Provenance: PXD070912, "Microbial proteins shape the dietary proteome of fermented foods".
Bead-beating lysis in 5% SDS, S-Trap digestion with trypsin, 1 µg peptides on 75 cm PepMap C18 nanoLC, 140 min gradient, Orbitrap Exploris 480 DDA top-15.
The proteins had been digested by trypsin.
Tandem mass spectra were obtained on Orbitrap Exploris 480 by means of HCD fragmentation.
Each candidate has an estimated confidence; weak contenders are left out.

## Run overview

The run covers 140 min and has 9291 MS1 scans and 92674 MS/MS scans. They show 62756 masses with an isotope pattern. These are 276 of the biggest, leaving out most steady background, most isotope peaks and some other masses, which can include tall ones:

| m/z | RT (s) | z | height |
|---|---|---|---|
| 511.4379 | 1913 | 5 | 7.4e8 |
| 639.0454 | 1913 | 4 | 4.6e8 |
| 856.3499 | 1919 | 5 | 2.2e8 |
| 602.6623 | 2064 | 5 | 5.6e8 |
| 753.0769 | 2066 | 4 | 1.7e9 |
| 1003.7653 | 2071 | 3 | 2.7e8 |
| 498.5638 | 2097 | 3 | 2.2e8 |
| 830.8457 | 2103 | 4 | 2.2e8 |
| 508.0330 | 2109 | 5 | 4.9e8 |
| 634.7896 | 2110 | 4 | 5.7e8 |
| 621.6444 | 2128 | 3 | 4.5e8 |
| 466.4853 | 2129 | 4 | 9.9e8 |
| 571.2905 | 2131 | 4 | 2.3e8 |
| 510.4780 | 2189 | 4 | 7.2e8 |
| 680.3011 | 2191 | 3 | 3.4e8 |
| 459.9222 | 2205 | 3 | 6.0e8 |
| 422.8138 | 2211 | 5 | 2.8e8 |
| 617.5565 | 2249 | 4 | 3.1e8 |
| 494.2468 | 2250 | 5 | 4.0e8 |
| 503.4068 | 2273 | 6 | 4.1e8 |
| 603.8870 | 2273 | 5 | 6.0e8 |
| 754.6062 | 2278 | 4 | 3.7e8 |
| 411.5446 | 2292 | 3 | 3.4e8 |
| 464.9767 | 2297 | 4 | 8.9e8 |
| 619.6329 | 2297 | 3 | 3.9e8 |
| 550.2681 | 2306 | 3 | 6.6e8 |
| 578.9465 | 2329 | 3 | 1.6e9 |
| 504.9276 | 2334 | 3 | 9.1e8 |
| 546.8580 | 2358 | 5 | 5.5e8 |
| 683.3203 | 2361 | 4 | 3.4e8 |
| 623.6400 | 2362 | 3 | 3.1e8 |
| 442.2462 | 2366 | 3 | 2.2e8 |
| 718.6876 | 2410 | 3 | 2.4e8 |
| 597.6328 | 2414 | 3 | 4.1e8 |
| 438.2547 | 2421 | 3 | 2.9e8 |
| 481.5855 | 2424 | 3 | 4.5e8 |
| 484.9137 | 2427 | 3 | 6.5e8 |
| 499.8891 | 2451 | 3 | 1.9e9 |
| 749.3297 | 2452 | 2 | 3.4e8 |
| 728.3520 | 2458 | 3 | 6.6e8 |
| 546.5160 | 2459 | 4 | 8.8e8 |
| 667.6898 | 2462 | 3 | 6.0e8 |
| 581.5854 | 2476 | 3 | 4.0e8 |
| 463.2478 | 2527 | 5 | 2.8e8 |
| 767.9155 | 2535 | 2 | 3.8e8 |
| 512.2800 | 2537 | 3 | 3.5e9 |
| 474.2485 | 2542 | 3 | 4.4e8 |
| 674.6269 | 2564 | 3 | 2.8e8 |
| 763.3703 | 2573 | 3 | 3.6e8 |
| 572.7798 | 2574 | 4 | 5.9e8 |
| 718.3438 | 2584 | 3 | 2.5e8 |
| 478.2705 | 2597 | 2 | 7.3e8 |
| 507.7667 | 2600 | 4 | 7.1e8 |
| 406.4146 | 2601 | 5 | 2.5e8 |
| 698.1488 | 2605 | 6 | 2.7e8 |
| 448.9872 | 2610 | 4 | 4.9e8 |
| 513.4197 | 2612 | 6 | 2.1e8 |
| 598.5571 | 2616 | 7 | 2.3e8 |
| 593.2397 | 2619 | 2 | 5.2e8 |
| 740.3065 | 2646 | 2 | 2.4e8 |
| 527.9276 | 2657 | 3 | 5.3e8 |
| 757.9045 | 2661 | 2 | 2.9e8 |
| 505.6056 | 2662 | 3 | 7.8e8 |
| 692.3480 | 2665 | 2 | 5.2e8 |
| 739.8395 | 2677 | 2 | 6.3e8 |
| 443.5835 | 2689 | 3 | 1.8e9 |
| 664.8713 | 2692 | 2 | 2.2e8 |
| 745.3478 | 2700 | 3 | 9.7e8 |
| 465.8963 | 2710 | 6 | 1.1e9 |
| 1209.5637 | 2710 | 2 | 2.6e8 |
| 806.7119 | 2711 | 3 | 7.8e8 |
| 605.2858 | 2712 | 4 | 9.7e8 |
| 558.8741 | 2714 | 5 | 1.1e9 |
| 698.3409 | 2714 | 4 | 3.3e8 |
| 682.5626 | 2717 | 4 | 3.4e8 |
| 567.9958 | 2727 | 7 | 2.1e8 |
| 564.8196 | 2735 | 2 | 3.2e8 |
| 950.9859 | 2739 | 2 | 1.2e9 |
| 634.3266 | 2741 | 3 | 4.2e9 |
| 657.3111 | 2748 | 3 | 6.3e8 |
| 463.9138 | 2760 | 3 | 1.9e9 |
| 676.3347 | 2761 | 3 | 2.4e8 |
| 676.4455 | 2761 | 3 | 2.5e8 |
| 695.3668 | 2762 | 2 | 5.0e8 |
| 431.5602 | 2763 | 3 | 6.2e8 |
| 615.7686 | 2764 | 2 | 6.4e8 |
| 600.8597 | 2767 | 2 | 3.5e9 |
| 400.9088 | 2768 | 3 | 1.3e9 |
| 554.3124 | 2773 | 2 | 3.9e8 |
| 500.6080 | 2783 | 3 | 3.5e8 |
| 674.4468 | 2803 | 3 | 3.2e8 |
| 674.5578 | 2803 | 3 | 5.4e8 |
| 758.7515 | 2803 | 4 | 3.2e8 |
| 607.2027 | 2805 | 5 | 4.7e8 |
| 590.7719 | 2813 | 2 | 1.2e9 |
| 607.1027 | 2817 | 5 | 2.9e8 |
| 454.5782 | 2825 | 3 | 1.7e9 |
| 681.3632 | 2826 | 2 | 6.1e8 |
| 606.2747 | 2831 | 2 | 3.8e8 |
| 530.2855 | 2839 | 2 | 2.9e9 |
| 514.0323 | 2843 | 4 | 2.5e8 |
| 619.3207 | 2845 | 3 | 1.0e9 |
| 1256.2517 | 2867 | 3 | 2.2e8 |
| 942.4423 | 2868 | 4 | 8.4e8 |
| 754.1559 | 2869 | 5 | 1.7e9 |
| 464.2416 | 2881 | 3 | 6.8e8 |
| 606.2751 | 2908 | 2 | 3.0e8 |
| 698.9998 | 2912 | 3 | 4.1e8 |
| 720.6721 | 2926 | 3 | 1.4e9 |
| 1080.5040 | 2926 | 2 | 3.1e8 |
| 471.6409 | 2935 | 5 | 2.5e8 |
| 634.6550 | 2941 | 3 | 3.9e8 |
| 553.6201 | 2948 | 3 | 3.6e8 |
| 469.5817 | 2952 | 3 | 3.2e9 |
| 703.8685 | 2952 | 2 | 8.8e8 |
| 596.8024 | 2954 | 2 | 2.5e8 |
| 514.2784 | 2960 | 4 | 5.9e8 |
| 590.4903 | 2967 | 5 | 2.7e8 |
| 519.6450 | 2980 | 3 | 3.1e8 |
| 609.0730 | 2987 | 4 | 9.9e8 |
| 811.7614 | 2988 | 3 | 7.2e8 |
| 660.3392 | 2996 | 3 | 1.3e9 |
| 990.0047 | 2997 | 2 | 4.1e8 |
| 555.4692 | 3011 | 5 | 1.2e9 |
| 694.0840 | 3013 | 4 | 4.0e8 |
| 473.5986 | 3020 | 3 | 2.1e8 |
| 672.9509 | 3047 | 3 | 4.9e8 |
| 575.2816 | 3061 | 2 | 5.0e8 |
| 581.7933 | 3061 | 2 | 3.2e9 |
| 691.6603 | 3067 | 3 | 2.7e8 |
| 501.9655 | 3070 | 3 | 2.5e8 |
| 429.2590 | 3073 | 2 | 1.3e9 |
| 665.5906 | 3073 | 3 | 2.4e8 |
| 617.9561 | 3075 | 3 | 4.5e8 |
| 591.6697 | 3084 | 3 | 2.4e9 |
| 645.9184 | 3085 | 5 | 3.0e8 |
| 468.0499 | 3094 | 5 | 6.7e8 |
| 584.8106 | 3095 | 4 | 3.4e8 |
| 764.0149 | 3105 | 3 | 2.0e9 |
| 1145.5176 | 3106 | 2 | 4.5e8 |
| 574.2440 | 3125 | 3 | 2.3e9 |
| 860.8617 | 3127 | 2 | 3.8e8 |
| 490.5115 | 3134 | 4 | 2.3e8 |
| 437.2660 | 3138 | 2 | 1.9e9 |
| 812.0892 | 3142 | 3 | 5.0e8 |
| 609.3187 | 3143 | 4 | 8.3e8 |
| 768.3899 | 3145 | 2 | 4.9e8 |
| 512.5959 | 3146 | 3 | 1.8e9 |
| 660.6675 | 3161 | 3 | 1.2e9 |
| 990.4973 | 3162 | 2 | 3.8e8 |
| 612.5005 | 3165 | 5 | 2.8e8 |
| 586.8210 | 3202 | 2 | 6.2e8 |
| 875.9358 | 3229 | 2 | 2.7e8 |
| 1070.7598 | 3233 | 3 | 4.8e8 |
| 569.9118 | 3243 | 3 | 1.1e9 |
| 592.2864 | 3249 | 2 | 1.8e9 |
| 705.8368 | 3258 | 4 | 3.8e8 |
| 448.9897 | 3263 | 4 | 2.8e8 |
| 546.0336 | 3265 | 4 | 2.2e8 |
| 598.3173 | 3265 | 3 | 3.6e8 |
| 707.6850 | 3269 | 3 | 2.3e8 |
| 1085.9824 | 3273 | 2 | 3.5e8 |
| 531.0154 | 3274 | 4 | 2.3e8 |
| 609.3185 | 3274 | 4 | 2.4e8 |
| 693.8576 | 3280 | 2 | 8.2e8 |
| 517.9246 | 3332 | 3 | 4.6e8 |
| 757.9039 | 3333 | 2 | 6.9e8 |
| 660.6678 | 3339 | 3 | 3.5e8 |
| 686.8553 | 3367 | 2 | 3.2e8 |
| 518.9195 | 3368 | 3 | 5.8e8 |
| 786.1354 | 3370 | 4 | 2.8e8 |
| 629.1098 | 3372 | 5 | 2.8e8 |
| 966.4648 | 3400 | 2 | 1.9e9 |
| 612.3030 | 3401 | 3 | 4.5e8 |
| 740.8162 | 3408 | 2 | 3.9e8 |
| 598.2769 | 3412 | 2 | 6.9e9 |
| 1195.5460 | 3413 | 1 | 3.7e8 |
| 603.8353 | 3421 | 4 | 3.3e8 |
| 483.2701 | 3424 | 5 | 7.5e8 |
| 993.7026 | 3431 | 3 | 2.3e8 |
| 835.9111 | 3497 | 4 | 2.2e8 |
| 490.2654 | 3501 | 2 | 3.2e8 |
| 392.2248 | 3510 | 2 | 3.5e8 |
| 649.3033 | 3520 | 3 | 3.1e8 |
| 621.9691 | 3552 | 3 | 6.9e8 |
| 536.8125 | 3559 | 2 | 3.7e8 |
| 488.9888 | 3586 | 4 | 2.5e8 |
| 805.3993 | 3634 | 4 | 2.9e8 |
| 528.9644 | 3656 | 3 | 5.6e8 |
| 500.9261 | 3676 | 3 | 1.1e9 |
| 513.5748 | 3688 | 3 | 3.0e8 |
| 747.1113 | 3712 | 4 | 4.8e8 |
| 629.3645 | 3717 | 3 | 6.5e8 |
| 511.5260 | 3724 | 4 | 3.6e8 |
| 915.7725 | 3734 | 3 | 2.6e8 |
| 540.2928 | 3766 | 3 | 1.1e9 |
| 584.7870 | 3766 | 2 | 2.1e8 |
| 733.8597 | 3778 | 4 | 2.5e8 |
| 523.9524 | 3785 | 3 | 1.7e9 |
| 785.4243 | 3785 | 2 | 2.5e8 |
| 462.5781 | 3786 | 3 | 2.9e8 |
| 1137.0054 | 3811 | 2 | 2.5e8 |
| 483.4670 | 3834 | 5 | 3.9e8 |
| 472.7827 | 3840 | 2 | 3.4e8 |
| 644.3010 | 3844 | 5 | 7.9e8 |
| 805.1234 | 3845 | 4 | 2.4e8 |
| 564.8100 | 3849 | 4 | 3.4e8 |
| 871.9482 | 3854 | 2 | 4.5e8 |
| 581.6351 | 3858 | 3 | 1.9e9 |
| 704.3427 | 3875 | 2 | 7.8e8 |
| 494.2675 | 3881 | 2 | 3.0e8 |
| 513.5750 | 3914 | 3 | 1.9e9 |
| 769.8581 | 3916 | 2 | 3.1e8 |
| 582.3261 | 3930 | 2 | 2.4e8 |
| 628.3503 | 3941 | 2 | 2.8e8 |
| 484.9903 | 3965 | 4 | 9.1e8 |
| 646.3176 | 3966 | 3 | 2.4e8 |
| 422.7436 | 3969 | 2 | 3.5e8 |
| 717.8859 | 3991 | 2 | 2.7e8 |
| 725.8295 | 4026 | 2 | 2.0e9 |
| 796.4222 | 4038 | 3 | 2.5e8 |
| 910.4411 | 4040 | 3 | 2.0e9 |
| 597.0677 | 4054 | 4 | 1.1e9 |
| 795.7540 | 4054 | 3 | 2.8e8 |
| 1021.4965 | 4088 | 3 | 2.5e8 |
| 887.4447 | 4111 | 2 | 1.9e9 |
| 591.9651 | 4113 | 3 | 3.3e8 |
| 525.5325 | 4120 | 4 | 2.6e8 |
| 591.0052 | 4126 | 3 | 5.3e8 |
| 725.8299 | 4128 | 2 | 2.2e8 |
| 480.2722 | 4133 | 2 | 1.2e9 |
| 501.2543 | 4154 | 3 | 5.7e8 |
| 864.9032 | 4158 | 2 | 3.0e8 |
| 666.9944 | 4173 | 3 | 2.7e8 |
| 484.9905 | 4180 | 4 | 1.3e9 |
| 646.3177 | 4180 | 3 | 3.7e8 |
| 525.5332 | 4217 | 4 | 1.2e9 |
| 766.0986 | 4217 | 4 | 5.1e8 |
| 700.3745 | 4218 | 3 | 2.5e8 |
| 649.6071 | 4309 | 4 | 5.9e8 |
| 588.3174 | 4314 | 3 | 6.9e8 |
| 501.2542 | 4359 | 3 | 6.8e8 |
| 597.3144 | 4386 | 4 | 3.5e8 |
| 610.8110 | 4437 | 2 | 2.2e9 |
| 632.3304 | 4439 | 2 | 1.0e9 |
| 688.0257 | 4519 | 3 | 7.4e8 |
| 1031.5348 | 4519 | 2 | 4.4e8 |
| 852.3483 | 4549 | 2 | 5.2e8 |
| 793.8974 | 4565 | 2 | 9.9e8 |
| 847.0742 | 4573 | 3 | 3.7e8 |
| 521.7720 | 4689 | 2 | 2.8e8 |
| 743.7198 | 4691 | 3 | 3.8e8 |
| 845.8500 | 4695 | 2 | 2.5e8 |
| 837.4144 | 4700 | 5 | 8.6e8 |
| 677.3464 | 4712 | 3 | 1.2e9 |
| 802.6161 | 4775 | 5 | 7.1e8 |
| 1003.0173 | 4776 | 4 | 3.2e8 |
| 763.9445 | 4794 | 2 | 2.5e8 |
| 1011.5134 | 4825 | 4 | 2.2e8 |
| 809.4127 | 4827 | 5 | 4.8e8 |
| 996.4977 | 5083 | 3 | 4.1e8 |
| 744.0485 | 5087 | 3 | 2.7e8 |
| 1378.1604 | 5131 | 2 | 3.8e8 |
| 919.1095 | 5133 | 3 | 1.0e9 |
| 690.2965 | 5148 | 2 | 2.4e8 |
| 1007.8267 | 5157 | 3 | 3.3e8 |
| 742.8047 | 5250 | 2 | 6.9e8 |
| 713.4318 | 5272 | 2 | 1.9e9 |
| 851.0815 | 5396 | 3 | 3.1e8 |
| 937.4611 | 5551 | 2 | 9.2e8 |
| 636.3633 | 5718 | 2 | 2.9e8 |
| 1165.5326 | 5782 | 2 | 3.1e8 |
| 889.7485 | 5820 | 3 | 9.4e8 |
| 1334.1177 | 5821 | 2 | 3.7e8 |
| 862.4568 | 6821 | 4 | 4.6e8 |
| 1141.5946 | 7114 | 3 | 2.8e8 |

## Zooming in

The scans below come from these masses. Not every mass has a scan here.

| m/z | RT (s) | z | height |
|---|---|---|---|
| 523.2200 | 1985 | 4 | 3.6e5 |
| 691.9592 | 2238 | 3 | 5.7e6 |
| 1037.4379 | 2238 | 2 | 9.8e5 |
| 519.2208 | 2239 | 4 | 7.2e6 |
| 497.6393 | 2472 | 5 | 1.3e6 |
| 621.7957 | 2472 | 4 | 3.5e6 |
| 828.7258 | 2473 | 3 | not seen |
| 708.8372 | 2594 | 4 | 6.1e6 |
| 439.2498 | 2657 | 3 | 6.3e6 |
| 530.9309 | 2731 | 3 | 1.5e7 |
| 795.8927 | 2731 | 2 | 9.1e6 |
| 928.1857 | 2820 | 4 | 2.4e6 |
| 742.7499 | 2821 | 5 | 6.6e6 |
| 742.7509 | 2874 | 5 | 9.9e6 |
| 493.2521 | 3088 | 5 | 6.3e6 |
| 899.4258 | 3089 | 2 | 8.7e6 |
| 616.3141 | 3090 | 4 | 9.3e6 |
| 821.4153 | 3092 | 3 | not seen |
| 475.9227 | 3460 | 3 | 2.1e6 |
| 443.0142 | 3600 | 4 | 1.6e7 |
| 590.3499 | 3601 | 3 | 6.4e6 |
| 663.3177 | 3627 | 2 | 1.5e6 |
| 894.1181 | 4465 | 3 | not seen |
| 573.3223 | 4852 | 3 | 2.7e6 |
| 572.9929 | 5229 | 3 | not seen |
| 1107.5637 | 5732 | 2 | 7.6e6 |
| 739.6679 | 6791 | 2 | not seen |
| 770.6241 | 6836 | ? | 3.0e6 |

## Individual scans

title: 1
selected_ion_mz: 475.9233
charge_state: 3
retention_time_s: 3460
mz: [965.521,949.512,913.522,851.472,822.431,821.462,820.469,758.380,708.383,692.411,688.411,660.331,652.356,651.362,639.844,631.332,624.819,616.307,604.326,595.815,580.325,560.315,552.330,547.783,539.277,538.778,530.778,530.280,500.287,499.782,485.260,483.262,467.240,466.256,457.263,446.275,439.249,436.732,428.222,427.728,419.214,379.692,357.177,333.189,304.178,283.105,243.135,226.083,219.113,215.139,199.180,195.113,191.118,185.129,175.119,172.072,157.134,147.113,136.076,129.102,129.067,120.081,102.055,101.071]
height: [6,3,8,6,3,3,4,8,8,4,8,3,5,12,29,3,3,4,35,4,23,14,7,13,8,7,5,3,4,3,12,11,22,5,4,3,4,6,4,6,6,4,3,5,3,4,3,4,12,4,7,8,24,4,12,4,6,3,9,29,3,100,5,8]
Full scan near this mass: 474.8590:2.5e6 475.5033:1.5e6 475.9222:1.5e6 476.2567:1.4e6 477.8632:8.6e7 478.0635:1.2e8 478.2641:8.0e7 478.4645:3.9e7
Annotated peaks: imm(E) (102.055); imm(F) (120.081); imm(Y) (136.076); internal-AL-CO (157.134); y1+ (175.119); internal-AL (185.129); a2+ (191.118); internal-LE-CO (215.139); b2+ (219.113); internal-LE (243.135); y3+ (333.189); internal-LEN (357.177); y4+ (446.275); y8++ (483.262); b9-NH3++ (538.778); b9-NH3++ M+1 (539.277); y9++ (547.783); y5+ (560.315); y10-NH3++ (595.815); y10++ (604.326); y11-NH3++ (631.332); y11++ (639.844); y6+ (688.411); y7+ (851.472); y8+ (965.521)
What it could be:
1. FALENYKNLASR, very high

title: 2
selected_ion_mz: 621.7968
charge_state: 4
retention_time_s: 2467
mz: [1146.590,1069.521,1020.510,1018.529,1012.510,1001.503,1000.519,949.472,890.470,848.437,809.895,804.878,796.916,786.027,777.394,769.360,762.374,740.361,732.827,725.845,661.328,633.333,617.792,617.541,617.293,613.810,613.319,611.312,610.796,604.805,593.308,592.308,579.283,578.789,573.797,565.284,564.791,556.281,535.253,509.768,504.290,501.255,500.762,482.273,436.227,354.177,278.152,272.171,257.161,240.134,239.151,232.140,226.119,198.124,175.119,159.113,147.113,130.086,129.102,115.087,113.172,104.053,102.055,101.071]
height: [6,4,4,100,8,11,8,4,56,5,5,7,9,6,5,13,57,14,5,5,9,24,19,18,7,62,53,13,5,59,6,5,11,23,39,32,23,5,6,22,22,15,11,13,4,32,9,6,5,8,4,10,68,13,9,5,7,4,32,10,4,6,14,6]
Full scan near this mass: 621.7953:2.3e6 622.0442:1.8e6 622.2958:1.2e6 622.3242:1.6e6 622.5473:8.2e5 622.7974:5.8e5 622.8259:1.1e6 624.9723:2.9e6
Annotated peaks: imm(E) (102.055); imm(M) (104.053); y1-H2O+ (129.102); y1-NH3+ (130.086); y1+ (147.113); b2-H2O+ (240.134); y2+ (278.152); y5+ (535.253); y12++ (610.796); prec-H2O++++ (617.293); prec-NH3++++ (617.541); prec-NH3++++ M+1 (617.792); y13++ (661.328); y14++ (725.845); b13++ (732.827); y15++ (769.360); y7+ (777.394); y22+++ (786.027); y16++ (804.878); y8+ (848.437); y9+ (949.472); y10+ (1020.510)
What it could be:
1. KEETKEMASETAEATANKAGEMK, high

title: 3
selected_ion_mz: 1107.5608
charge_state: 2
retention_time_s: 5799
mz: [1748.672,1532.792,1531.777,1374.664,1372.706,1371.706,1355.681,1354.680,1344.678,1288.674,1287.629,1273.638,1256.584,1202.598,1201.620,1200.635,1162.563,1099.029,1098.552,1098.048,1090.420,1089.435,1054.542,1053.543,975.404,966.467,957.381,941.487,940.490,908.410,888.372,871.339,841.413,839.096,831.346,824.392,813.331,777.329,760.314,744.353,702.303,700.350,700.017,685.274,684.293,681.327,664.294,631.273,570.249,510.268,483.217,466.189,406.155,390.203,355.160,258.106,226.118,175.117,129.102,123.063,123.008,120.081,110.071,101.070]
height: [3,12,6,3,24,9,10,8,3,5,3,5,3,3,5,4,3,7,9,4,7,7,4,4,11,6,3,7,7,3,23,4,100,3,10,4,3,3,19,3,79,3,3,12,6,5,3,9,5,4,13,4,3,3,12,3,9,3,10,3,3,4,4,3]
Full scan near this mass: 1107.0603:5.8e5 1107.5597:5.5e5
Annotated peaks: no assignments
What it could be: no peptide assigned

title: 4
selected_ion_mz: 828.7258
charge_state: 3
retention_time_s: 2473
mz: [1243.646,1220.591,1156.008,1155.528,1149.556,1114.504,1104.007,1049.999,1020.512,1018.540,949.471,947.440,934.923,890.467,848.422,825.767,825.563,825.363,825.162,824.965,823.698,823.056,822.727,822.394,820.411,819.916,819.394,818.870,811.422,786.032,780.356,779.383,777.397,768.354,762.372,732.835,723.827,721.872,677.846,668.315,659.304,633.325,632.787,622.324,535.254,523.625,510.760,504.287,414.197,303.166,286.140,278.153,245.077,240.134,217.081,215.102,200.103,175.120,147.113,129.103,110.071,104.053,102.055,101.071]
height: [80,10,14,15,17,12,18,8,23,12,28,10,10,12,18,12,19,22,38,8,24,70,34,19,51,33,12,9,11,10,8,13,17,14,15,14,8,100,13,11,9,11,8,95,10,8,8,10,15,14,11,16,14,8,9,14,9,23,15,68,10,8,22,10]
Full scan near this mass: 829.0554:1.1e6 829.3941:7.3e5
The same neutral mass as scan 2, in a different charge state and at about the same time. Shared peaks include that scan's b13++, y1+, y2+, y5+, y7+, y8+, y9+ and y10+.
Annotated peaks: imm(E) (102.055); imm(M) (104.053); y1-H2O+ (129.103); y1+ (147.113); b2-H2O+ (240.134); y2+ (278.153); y10++ (510.760); y5+ (535.254); b11++ (632.787); b12-H2O++ (659.304); b12++ (668.315); b13-H2O++ (723.827); b13++ (732.835); b14++ (768.354); y7+ (777.397); b15++ (818.870); prec-H2O+++ (822.727); prec-NH3+++ (823.056); y8+ (848.422); y18++ (934.923); b8+ (947.440); y9+ (949.471); y10+ (1020.512); b21++ (1104.007); y11+ (1149.556); y12+ (1220.591)
What it could be:
1. KEETKEMASETAEATANKAGEMK, very high

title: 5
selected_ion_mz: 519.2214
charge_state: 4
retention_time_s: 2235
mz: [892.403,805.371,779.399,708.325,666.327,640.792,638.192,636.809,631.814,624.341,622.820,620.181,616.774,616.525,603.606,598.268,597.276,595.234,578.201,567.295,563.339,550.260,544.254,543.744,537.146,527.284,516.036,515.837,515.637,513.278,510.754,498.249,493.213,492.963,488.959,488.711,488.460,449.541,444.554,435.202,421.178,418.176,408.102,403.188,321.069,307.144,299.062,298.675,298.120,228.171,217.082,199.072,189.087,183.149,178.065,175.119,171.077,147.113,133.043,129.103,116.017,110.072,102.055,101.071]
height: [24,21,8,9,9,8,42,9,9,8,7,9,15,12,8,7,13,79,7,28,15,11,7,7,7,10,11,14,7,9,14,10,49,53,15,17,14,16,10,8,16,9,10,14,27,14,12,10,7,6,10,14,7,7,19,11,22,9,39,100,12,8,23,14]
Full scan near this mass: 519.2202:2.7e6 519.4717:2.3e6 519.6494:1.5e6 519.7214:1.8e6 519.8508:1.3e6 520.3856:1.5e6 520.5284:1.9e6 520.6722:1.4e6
Annotated peaks: imm(Q) (101.071); imm(E) (102.055); y1-H2O+ (129.103); a1+ (133.043); y1+ (147.113); y4++ (298.120); y2+ (307.144); b2+ (321.069); y3-NH3+ (418.176); y3+ (435.202); y4-NH3+ (578.201); y4+ (595.234)
What it could be:
1. C[+57.0215]C[+57.0215]TEMSELRSPKC[+57.0215]QC[+57.0215]K, high

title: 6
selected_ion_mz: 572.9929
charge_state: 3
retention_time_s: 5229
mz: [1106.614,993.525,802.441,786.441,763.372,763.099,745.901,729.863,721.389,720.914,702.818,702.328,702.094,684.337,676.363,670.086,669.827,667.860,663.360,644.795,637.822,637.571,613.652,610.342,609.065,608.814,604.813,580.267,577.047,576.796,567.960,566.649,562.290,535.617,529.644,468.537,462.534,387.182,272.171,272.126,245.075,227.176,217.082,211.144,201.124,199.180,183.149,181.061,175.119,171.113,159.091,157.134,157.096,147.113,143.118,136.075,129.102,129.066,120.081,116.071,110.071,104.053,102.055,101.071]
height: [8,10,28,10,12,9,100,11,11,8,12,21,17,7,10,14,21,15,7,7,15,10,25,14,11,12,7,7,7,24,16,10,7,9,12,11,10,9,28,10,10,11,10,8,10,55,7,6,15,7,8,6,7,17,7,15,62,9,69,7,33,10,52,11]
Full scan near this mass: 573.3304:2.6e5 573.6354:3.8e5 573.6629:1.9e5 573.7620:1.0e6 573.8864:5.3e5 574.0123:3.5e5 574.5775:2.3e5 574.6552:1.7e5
Annotated peaks: imm(Q) (101.071); imm(E) (102.055); imm(F) (120.081); y1-H2O+ (129.102); y1+ (147.113); a2+ (199.180); y2-NH3+ (201.124); b2+ (227.176); internal-GVD (272.126); y10++ (610.342); y11++ (667.860); y13++ (745.901); y14++ (802.441); y8+ (993.525); y9+ (1106.614)
What it could be:
1. IIGVDLLTNRFEQAK, very high

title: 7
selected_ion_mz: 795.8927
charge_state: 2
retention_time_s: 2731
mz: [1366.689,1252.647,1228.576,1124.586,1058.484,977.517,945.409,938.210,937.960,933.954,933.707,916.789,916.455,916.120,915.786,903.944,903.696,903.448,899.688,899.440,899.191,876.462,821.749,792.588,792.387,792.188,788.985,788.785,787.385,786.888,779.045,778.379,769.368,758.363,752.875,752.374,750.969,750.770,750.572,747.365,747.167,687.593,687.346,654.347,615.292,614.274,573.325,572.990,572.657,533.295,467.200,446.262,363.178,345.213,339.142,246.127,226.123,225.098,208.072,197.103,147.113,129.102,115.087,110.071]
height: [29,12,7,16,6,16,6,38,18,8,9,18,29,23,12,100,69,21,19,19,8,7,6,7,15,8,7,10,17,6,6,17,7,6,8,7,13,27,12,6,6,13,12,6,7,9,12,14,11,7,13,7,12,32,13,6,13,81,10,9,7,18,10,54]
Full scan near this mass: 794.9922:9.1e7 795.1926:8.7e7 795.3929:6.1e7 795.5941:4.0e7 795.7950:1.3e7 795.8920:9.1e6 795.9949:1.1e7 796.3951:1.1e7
Annotated peaks: imm(H) (110.071); y1-H2O+ (129.102); y1+ (147.113); a2+ (197.103); b2+ (225.098); b3+ (339.142); y3+ (345.213); y4+ (446.262); b4+ (467.200); y5+ (533.295); b5+ (614.274); y13++ (752.374); y13++ M+1 (752.875); prec-H2O++ (786.888); prec-NH3++ (787.385); y8+ (876.462); b8+ (945.409); y9+ (977.517); b9+ (1058.484); y10+ (1124.586); y11+ (1252.647); y12+ (1366.689)
What it could be:
1. SHNQFTTELSTPTK, very high

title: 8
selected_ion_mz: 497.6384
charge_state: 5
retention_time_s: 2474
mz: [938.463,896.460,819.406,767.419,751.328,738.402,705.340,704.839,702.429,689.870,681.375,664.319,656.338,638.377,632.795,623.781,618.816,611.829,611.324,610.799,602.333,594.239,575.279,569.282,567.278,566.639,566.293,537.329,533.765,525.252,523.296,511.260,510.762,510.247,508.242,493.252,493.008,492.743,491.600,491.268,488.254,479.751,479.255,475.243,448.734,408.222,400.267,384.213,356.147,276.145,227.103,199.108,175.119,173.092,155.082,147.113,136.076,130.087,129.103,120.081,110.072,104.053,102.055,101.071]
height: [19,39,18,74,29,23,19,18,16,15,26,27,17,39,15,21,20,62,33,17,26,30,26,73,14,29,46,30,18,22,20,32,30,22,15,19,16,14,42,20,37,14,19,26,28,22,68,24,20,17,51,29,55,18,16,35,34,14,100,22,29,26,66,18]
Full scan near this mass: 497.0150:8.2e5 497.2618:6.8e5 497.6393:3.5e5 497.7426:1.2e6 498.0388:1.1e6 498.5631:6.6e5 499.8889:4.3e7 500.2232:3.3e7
Same neutral mass as scan 4, in a different charge state and at about the same time. Shared peaks include that scan's b11++, y1+ and y10++.
Annotated peaks: imm(E) (102.055); imm(M) (104.053); y1-H2O+ (129.103); y1-NH3+ (130.087); y1+ (147.113); y9++ (475.243); y10++ (510.762); y10++ M+1 (511.260); y11++ (575.279); y12++ (610.799); b11-H2O++ (623.781); b11++ (632.795)
What it could be:
1. KEETKEMASETAEATANKAGEMK, low

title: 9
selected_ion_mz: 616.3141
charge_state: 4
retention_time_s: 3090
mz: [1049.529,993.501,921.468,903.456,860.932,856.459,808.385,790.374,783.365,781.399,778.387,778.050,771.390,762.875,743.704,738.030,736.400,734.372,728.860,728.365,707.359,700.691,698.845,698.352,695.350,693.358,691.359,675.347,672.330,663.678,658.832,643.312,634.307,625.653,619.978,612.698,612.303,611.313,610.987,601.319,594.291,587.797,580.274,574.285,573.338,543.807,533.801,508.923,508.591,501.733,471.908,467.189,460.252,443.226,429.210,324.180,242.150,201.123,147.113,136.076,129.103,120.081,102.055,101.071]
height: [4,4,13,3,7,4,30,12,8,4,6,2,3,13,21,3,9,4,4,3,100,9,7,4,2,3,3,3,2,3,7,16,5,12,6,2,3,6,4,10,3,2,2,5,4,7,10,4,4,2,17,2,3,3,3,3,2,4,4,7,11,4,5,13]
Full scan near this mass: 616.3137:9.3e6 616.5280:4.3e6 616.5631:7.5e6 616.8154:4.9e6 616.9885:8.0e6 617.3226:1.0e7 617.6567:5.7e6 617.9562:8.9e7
Annotated peaks: imm(Q) (101.071); a1+ (102.055); y1-H2O+ (129.103); y1+ (147.113); a2+ (201.123); internal-IQ (242.150); internal-HDVD (467.189); y13+++ (471.908); y10++ (543.807); b5+ (594.291); y11++ (601.319); y12++ (658.832); b6-H2O+ (675.347); b6+ (693.358); y13-H2O++ (698.352); y13-NH3++ (698.845); y13++ (707.359); b20+++ (734.372); y14-NH3++ (762.875); y14++ (771.390); b7-H2O+ (790.374); b7+ (808.385); y7-NH3+ (856.459); b8-H2O+ (903.456); b8+ (921.468); b9+ (1049.529)
What it could be:
1. EVIHDVDIQPDDAAAAREVRDK, very high

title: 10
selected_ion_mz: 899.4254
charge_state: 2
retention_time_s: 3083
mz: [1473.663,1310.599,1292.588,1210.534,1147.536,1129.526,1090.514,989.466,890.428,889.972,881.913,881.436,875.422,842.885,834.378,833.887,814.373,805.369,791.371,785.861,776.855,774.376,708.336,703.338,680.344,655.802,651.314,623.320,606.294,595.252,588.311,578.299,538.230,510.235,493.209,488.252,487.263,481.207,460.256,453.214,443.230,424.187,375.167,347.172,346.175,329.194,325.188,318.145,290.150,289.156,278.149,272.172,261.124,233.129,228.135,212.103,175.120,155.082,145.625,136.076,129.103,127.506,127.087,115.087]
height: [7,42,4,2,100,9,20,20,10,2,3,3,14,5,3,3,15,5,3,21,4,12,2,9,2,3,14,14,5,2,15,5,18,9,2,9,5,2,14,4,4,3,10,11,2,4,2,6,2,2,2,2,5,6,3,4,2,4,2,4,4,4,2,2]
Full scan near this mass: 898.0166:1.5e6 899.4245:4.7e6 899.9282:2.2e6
Annotated peaks: internal-GP-CO (127.087); imm(Y) (136.076); internal-GP (155.082); y1+ (175.120); internal-GGP (212.103); b3+ (228.135); internal-PY-CO (233.129); internal-PY (261.124); y2+ (272.172); internal-GPY (318.145); b4+ (325.188); y3+ (329.194); internal-GGPY (375.167); internal-PYY (424.187); a5+ (460.256); internal-GPYY (481.207); y5+ (487.263); b5+ (488.252); y6+ (588.311); a6+ (623.320); b6+ (651.314); y13++ (655.802); a7+ (680.344); y7+ (703.338); b7+ (708.336); y8+ (774.376); y15-H2O++ (776.855); y15++ (785.861); b8-H2O+ (791.371); y16-H2O++ (805.369); y16++ (814.373); y17++ (842.885); y9+ (875.422); prec-H2O++ (890.428); y10+ (989.466); y11+ (1090.514); y12-H2O+ (1129.526); y12+ (1147.536); b12+ (1210.534); y13-H2O+ (1292.588); y13+ (1310.599); y14+ (1473.663)
What it could be:
1. IGGPYYGTNTADTGTGPR, very high

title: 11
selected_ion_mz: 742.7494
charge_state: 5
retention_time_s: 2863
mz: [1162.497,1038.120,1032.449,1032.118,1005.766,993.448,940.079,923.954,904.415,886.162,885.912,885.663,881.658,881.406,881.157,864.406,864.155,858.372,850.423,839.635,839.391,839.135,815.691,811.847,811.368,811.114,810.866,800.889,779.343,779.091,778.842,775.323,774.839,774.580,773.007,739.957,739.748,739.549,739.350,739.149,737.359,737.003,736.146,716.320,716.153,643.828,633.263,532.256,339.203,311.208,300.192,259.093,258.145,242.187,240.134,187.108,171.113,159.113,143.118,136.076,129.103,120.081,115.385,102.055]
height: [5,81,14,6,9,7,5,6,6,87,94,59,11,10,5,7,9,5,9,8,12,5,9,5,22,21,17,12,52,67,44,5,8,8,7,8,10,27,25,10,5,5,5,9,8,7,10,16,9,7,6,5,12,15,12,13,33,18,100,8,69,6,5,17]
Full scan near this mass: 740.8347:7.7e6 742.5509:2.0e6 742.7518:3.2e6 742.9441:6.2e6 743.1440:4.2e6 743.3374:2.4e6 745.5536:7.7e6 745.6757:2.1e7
Annotated peaks: imm(E) (102.055); y1-H2O+ (129.103); a2+ (143.118); b2+ (171.113); b3-H2O+ (240.134); b3+ (258.145); internal-LSV (300.192); b4-H2O+ (339.203); y4+ (532.256); prec-H2O^5 (739.149); prec-NH3^5 (739.350); prec-NH3^5 M+1 (739.549); prec-NH3^5 M+2 (739.748); y18+++ (773.007); y12++ (775.323); y19+++ (815.691); y20+++ (858.372); y7+ (904.415); y24+++ (1005.766); y25+++ (1038.120); y9+ (1162.497)
What it could be:
1. GLSVIKPPTDEQQQRPQEEEEEEEDEKPQC[+57.0215]K, high

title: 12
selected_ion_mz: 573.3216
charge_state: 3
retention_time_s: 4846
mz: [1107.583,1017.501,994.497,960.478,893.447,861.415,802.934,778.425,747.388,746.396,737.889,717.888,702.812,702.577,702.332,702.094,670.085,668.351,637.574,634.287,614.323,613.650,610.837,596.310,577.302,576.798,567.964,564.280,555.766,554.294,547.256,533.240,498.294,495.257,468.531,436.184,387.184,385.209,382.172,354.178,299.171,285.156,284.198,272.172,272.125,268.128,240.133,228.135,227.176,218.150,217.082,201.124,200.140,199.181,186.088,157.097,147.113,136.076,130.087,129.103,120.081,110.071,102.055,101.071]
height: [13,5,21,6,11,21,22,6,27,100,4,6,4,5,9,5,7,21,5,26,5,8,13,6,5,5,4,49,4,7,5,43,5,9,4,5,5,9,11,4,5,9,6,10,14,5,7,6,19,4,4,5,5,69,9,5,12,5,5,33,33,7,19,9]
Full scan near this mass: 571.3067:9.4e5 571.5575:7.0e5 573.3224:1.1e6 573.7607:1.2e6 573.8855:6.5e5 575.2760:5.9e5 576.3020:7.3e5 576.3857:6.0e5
Compared with scan 6, this peptide measures about 0.99 Da heavier. Shared peaks include scan 6's b2+ and y1+. Shifted by that mass, divided by the ion's charge: that scan's y8+ to 994.497, y9+ to 1107.583, y10++ to 610.837, y11++ to 668.351, y13++ to 746.396.
Annotated peaks: imm(Q) (101.071); imm(E) (102.055); imm(F) (120.081); y1-H2O+ (129.103); y1-NH3+ (130.087); y1+ (147.113); internal-GV (157.097); a2+ (199.181); y2-H2O+ (200.140); y2-NH3+ (201.124); internal-TN[+0.9840] (217.082); y2+ (218.150); b2+ (227.176); internal-GVD (272.125); b3+ (284.198); internal-IGVD (385.209); b5+ (498.294); y9++ (554.294); y10++ (610.837); y11++ (668.351); y12++ (717.888); y13-NH3++ (737.889); y13++ (746.396); y6+ (778.425); y14++ (802.934); y7+ (893.447); y8+ (994.497); y9+ (1107.583)
What it could be:
1. IIGVDLLTN[+0.9840]RFEQAK, high

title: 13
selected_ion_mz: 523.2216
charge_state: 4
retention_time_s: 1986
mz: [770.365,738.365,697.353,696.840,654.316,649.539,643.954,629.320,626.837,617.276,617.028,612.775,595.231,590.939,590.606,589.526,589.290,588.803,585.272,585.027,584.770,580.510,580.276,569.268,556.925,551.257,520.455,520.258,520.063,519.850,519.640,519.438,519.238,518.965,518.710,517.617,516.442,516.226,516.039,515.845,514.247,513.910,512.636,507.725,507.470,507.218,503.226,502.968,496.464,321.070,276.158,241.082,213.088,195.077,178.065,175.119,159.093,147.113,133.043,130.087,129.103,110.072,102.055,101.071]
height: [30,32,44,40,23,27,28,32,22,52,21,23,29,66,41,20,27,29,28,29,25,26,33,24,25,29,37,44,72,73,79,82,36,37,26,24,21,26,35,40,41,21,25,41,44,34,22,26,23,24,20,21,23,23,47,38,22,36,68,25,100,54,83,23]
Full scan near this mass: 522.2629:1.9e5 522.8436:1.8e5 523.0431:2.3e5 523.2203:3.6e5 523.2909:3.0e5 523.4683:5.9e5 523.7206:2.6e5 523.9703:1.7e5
Against scan 5, this peptide measures about 16.00 Da heavier. The peaks in common include that scan's b2+, y1+ and y4+.
Annotated peaks: imm(Q) (101.071); imm(E) (102.055); y1-H2O+ (129.103); y1-NH3+ (130.087); a1+ (133.043); y1+ (147.113); b2+ (321.070); y12+++ (513.910); prec-NH3++++ (518.965); y13+++ (556.925); y9++ (588.803); y14+++ (590.606); y14+++ M+1 (590.939); y4+ (595.231); y15+++ (643.954); y11++ (696.840); y12-CH4SO++ (738.365); y12++ (770.365)
What it could be:
1. C[+57.0215]C[+57.0215]TEM[+15.9949]SELRSPKC[+57.0215]QC[+57.0215]K, very high

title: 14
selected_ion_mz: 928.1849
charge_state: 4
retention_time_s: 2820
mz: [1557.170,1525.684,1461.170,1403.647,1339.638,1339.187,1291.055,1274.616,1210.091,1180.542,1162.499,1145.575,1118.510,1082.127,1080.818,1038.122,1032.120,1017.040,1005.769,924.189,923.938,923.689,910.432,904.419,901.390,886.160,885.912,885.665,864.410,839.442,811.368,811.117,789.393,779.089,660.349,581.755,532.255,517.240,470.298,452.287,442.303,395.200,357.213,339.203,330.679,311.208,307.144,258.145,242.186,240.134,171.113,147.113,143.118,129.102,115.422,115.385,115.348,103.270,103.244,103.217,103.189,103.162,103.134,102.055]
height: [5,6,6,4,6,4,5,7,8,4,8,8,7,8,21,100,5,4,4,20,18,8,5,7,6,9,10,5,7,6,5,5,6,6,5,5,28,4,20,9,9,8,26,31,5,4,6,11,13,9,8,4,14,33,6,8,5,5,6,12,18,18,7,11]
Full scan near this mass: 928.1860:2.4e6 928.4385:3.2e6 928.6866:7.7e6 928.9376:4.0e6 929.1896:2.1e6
The same neutral mass as scan 11, in a different charge state. The peaks in common include that scan's b2+, b3+, y4+, y7+, y9+, y24+++ and y25+++.
Annotated peaks: imm(E) (102.055); y1-H2O+ (129.102); a2+ (143.118); y1+ (147.113); b2+ (171.113); b3-H2O+ (240.134); internal-IK (242.186); b3+ (258.145); y2+ (307.144); y5++ (330.679); b4-H2O+ (339.203); b4+ (357.213); y6++ (395.200); a5+ (442.303); b5-H2O+ (452.287); b5+ (470.298); y8++ (517.240); y4+ (532.255); y9++ (581.755); y5+ (660.349); y6+ (789.393); b15++ (839.442); y29++++ (885.665); y29++++ M+1 (885.912); y29++++ M+2 (886.160); y21+++ (901.390); y7+ (904.419); prec-H2O++++ (923.689); prec-H2O++++ M+1 (923.938); prec-H2O++++ M+2 (924.189); y24+++ (1005.769); y25+++ (1038.122); y26+++ (1080.818); y27+++ (1118.510); b20++ (1145.575); y9+ (1162.499); y29+++ (1180.542); b21++ (1210.091); b22++ (1274.616); b24++ (1403.647); b25++ (1461.170); b26++ (1525.684)
What it could be:
1. GLSVIKPPTDEQQQRPQEEEEEEEDEKPQC[+57.0215]K, very high

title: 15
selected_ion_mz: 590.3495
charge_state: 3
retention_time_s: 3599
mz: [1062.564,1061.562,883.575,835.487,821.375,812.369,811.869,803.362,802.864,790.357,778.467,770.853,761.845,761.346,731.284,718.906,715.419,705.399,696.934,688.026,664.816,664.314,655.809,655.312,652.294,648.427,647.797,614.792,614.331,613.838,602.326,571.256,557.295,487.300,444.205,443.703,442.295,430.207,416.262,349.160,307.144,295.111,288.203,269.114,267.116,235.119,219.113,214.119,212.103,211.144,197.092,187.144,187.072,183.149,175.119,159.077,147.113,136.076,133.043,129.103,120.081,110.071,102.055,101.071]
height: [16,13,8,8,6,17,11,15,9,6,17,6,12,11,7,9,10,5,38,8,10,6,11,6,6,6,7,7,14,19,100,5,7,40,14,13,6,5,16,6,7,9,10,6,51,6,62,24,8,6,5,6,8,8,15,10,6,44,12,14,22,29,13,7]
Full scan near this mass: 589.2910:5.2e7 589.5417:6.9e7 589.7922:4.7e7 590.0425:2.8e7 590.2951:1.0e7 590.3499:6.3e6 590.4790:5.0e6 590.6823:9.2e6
Annotated peaks: imm(E) (102.055); y1-H2O+ (129.103); imm(Y) (136.076); y1+ (147.113); y3++ (187.144); b2-NH3+ (197.092); b2+ (214.119); y7++ (442.295); y12++ (696.934); y13++ (778.467); y14++ (835.487); y7+ (883.575)
What it could be:
1. VNYPIIADPKREIIK, high
Another precursor seems to contribute: YMPNHAMTPHISGTTIDAQLR (4+, m/z 589.29): y1+ (175.119); y2+ (288.203); b2+ (295.111); y3+ (416.262); y4+ (487.300); y5+ (602.326); y10+ (1061.562)

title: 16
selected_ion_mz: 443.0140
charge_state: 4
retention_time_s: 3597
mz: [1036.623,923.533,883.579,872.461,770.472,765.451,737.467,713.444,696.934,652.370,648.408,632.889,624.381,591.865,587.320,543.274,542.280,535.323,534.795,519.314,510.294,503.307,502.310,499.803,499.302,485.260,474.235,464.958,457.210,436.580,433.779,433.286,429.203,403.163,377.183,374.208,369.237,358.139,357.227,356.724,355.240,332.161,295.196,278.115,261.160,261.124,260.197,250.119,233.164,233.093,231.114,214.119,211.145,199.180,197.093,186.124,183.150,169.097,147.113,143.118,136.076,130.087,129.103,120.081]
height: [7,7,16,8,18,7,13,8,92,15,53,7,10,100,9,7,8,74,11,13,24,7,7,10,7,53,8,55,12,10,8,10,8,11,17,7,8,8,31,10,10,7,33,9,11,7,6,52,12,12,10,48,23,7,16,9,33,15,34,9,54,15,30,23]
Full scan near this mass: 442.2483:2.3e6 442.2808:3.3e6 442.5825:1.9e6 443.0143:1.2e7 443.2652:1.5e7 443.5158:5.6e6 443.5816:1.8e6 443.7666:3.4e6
Same neutral mass as scan 15, in a different charge state and at about the same time. Shared peaks include that scan's b2+, y1+, y7+ and y12++.
Annotated peaks: y1-H2O+ (129.103); y1-NH3+ (130.087); imm(Y) (136.076); y1+ (147.113); internal-PI-CO (183.150); a2+ (186.124); b2-NH3+ (197.093); internal-PI (211.145); b2+ (214.119); internal-NY-CO (250.119); y2+ (260.197); internal-YP (261.124); internal-NY (278.115); y7+++ (295.196); internal-YPI (374.208); b3+ (377.183); y7-H2O++ (433.286); y7-NH3++ (433.779); b4-NH3+ (457.210); y12+++ (464.958); b4+ (474.235); y8++ (499.803); internal-PIIAD (510.294); y13+++ (519.314); y9++ (535.323); b5+ (587.320); y10++ (591.865); internal-PKREI (624.381); y11++ (648.408); y12++ (696.934); internal-PKREII (737.467); y7+ (883.579)
What it could be:
1. VNYPIIADPKREIIK, very high

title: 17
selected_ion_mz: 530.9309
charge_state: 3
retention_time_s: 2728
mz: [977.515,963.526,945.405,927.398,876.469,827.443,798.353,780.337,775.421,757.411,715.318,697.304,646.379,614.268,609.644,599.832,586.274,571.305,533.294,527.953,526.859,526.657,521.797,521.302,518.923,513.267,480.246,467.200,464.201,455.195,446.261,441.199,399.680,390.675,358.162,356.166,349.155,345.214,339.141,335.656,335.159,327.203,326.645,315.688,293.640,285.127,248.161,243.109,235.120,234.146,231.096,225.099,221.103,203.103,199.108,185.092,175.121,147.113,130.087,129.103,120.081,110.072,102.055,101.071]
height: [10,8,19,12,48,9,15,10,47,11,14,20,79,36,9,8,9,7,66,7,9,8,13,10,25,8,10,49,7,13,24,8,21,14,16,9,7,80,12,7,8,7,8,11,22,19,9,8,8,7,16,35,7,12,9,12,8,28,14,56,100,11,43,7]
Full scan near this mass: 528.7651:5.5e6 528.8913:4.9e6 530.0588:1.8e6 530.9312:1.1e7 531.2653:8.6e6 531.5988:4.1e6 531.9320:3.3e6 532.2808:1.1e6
The same neutral mass as scan 7, at another charge and at about the same time. The peaks in common include that scan's b5+, b8+, y1+, y3+, y4+, y5+, y8+ and y9+.
Annotated peaks: imm(Q) (101.071); imm(E) (102.055); imm(H) (110.072); imm(F) (120.081); y1-H2O+ (129.103); y1-NH3+ (130.087); y1+ (147.113); internal-TT-H2O (185.092); internal-TP (199.108); internal-TT (203.103); b2+ (225.099); internal-TE (231.096); internal-NQ (243.109); y2+ (248.161); y3-H2O+ (327.203); b3+ (339.141); y3+ (345.214); b6-H2O++ (349.155); b6++ (358.162); b7-H2O++ (399.680); y4+ (446.261); b8-H2O++ (464.201); b4+ (467.200); y5+ (533.294); a5+ (586.274); b5+ (614.268); y6+ (646.379); b6-H2O+ (697.304); b6+ (715.318); y7-H2O+ (757.411); y7+ (775.421); b7-H2O+ (798.353); y8+ (876.469); b8-H2O+ (927.398); b8+ (945.405); y9+ (977.515)
What it could be:
1. SHNQFTTELSTPTK, very high

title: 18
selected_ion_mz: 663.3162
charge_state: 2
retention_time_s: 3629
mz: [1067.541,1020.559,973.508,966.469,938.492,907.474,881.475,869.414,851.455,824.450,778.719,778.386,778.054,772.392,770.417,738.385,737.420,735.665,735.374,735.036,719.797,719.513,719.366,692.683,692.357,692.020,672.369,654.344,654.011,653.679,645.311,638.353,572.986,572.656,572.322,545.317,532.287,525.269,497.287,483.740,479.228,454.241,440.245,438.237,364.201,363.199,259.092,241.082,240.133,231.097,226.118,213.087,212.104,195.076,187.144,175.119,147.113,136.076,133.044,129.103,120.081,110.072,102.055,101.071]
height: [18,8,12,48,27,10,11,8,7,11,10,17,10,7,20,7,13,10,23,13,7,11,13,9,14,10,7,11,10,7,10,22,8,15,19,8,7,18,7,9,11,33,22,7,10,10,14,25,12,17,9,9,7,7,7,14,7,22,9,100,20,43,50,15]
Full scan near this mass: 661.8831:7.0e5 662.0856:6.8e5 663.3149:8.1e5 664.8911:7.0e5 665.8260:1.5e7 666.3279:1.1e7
Annotated peaks: a1+ (102.055); imm(F) (120.081); y1-H2O+ (129.103); y1+ (147.113); a2+ (231.097); b2-H2O+ (241.082); b2+ (259.092); y3-H2O+ (363.199); y4+ (438.237); y5+ (525.269); y6+ (638.353); y7+ (737.420); y8+ (824.450); y9+ (881.475); y10+ (938.492); y11+ (1067.541)
What it could be:
1. EEEGGSVLSGFSK, very high

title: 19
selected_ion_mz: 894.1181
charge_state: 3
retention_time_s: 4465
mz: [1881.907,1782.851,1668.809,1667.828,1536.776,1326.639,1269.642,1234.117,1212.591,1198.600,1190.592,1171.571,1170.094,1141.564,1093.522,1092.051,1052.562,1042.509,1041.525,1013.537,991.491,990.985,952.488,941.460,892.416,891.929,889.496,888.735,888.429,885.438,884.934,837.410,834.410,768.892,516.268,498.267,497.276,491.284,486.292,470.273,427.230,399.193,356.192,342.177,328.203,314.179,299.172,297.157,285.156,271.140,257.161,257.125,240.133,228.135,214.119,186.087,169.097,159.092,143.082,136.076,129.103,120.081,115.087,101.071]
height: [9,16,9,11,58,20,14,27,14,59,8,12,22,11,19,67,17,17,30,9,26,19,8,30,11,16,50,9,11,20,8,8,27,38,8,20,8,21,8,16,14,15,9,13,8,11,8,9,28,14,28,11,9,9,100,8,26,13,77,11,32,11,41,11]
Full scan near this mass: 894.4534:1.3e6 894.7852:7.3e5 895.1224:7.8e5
Annotated peaks: a2+ (115.087); y1-H2O+ (129.103); imm(Y) (136.076); b2+ (143.082); internal-AGG (186.087); b3+ (214.119); internal-LN (228.135); internal-AAGG (257.125); a4+ (257.161); internal-AAAG (271.140); b4+ (285.156); b5+ (342.177); b6+ (399.193); a7+ (470.273); y4+ (491.284); b7+ (498.267); y13++ (768.892); y14++ (834.410); prec-NH3+++ (888.429); y8+ (889.496); y15++ (891.929); y16++ (941.460); y17++ (990.985); y17++ M+1 (991.491); b12+ (1013.537); y18++ (1041.525); y9+ (1052.562); y19++ (1092.051); y20++ (1141.564); y21++ (1170.094); y22++ (1198.600); y10+ (1212.591); y23++ (1234.117); y24++ (1269.642); y11+ (1326.639); y13+ (1536.776); y14+ (1667.828); y15+ (1782.851); y16+ (1881.907)
What it could be:
1. AAAAGGVTTVVDMPLNC[+57.0215]YPTTVSKEK, very high

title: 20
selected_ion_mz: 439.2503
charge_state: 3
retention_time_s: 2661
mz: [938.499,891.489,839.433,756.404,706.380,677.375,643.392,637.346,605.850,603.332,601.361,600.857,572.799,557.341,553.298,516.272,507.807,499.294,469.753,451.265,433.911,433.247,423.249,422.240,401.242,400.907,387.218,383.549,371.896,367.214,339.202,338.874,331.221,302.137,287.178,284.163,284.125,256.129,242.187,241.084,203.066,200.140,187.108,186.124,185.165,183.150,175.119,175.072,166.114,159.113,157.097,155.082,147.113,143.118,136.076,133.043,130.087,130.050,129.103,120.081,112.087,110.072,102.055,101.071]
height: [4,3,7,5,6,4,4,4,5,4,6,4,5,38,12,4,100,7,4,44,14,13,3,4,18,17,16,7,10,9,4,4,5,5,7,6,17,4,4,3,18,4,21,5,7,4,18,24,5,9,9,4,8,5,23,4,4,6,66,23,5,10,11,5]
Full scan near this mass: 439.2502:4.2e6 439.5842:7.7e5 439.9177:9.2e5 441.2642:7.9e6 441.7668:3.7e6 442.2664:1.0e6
Annotated peaks: imm(E) (102.055); imm(R-NH3) (112.087); internal-SV-CO (159.113); y2++ (166.114); a2+ (175.072); y1+ (175.119); internal-SV (187.108); internal-KA (200.140); b2+ (203.066); internal-LK (242.187); b3-H2O+ (284.125); y4++ (287.178); b3+ (302.137); y2+ (331.221); y8+++ (338.874); y9+++ (371.896); y6++ (387.218); y10+++ (400.907); y10+++ M+1 (401.242); prec-H2O+++ (433.247); y7++ (451.265); y8-NH3++ (499.294); y8++ (507.807); y9++ (557.341); y10++ (600.857); y10++ M+1 (601.361); y6-NH3+ (756.404)
What it could be:
1. DSVLKAELERR, very high

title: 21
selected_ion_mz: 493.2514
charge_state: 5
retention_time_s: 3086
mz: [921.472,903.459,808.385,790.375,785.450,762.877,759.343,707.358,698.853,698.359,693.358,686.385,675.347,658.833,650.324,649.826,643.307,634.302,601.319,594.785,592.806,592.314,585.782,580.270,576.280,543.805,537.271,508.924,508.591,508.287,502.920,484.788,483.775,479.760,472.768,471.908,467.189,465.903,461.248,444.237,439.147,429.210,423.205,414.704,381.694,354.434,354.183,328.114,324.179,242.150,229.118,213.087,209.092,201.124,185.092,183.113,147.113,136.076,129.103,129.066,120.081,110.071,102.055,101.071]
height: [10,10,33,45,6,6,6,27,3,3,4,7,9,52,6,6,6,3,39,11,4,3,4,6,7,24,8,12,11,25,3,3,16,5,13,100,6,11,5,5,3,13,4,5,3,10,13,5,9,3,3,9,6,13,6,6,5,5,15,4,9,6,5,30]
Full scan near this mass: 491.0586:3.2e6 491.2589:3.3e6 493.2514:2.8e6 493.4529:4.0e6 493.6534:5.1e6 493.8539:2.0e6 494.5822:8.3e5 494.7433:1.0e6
Same neutral mass as scan 9, in a different charge state and at about the same time. Recurring here: that scan's b7+, b8+, y1+, y10++, y11++, y12++, y13++ and y13+++.
Annotated peaks: imm(Q) (101.071); a1+ (102.055); imm(H) (110.071); y1-H2O+ (129.103); y1+ (147.113); internal-PD-CO (185.092); a2+ (201.124); internal-PD (213.087); b2+ (229.118); internal-IQ (242.150); internal-PDD (328.114); b4-H2O+ (461.248); internal-HDVD (467.189); y13+++ (471.908); y8++ (472.768); y9++ (508.287); y10++ (543.805); b5-H2O+ (576.280); y11-H2O++ (592.314); y11-NH3++ (592.806); y11++ (601.319); y12-H2O++ (649.826); y12-NH3++ (650.324); y12++ (658.833); b6-H2O+ (675.347); b6+ (693.358); y13-H2O++ (698.359); y13++ (707.358); y14-NH3++ (762.877); b7-H2O+ (790.375); b7+ (808.385); b8-H2O+ (903.459); b8+ (921.472)
What it could be:
1. EVIHDVDIQPDDAAAAREVRDK, very high

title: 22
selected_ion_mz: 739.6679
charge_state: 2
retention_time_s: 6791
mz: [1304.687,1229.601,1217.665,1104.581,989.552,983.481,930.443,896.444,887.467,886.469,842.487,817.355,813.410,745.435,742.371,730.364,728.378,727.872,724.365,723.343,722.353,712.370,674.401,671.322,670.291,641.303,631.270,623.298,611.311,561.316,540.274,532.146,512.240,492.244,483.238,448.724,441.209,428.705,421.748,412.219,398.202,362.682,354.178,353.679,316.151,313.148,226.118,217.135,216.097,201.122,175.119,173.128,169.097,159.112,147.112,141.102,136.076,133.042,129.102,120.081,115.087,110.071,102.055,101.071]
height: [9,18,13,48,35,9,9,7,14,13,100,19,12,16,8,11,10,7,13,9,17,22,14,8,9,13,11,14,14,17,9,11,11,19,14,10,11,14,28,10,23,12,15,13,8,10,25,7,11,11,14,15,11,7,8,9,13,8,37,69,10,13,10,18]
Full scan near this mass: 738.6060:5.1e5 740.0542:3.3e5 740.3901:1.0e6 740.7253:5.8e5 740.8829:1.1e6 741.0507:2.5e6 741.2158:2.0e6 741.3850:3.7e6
Annotated peaks: no assignments
What it could be: unassigned

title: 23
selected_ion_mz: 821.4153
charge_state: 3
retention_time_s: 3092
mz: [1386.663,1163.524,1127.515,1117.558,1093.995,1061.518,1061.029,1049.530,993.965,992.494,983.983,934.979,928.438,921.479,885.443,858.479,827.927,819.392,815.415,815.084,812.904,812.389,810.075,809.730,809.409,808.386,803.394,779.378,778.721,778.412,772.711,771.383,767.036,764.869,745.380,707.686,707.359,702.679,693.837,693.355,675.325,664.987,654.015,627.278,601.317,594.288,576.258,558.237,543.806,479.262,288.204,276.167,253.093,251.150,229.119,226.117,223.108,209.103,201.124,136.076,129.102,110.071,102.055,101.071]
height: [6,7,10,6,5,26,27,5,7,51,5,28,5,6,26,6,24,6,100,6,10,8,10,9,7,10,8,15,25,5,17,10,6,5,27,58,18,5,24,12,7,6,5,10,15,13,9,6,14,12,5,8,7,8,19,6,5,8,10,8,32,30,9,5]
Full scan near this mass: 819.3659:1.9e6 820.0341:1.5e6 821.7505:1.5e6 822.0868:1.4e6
The same neutral mass as scan 9, in a different charge state and at about the same time. The peaks in common include scan 9's b6+, b7+, b8+, b9+, y10++, y11++, y13++ and y14++.
Annotated peaks: imm(Q) (101.071); a1+ (102.055); imm(H) (110.071); y1-H2O+ (129.102); a2+ (201.124); internal-QP (226.117); b2+ (229.119); internal-IH (251.150); internal-HD (253.093); b4+ (479.262); y10++ (543.806); b5+ (594.288); y11++ (601.317); b6+ (693.355); y13++ (707.359); y19+++ (707.686); y20+++ (745.380); y14++ (771.383); b7+ (808.386); prec-H2O+++ (815.415); y15++ (827.927); y16++ (885.443); b8+ (921.479); y17++ (934.979); y18-NH3++ (983.983); y18++ (992.494); b9+ (1049.530); y19++ (1061.029); y20++ (1117.558)
What it could be:
1. EVIHDVDIQPDDAAAAREVRDK, high

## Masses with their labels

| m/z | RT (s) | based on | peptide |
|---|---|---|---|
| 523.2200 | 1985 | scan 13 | C[+57.0215]C[+57.0215]TEM[+15.9949]SELRSPKC[+57.0215]QC[+57.0215]K |
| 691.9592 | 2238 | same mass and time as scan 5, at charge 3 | C[+57.0215]C[+57.0215]TEMSELRSPKC[+57.0215]QC[+57.0215]K |
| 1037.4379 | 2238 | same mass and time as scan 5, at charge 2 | C[+57.0215]C[+57.0215]TEMSELRSPKC[+57.0215]QC[+57.0215]K |
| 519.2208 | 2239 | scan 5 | C[+57.0215]C[+57.0215]TEMSELRSPKC[+57.0215]QC[+57.0215]K |
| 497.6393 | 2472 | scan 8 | KEETKEMASETAEATANKAGEMK (uncertain) |
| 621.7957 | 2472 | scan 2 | KEETKEMASETAEATANKAGEMK |
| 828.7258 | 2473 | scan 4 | KEETKEMASETAEATANKAGEMK |
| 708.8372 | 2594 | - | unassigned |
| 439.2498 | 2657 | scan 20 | DSVLKAELERR |
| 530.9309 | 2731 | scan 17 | SHNQFTTELSTPTK |
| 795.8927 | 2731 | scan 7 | SHNQFTTELSTPTK |
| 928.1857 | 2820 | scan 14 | GLSVIKPPTDEQQQRPQEEEEEEEDEKPQC[+57.0215]K |
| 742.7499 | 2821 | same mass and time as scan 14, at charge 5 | GLSVIKPPTDEQQQRPQEEEEEEEDEKPQC[+57.0215]K |
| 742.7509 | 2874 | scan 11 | GLSVIKPPTDEQQQRPQEEEEEEEDEKPQC[+57.0215]K |
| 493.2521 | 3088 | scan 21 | EVIHDVDIQPDDAAAAREVRDK |
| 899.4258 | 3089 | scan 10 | IGGPYYGTNTADTGTGPR |
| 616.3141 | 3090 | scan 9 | EVIHDVDIQPDDAAAAREVRDK |
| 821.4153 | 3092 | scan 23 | EVIHDVDIQPDDAAAAREVRDK |
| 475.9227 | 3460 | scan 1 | FALENYKNLASR |
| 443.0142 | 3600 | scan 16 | VNYPIIADPKREIIK |
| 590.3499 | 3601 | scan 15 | VNYPIIADPKREIIK |
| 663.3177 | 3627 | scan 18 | EEEGGSVLSGFSK |
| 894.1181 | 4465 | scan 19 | AAAAGGVTTVVDMPLNC[+57.0215]YPTTVSKEK |
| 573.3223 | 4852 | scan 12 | IIGVDLLTN[+0.9840]RFEQAK |
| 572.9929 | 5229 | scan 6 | IIGVDLLTNRFEQAK |
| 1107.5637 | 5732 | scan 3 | unassigned |
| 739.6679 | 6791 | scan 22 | unassigned |
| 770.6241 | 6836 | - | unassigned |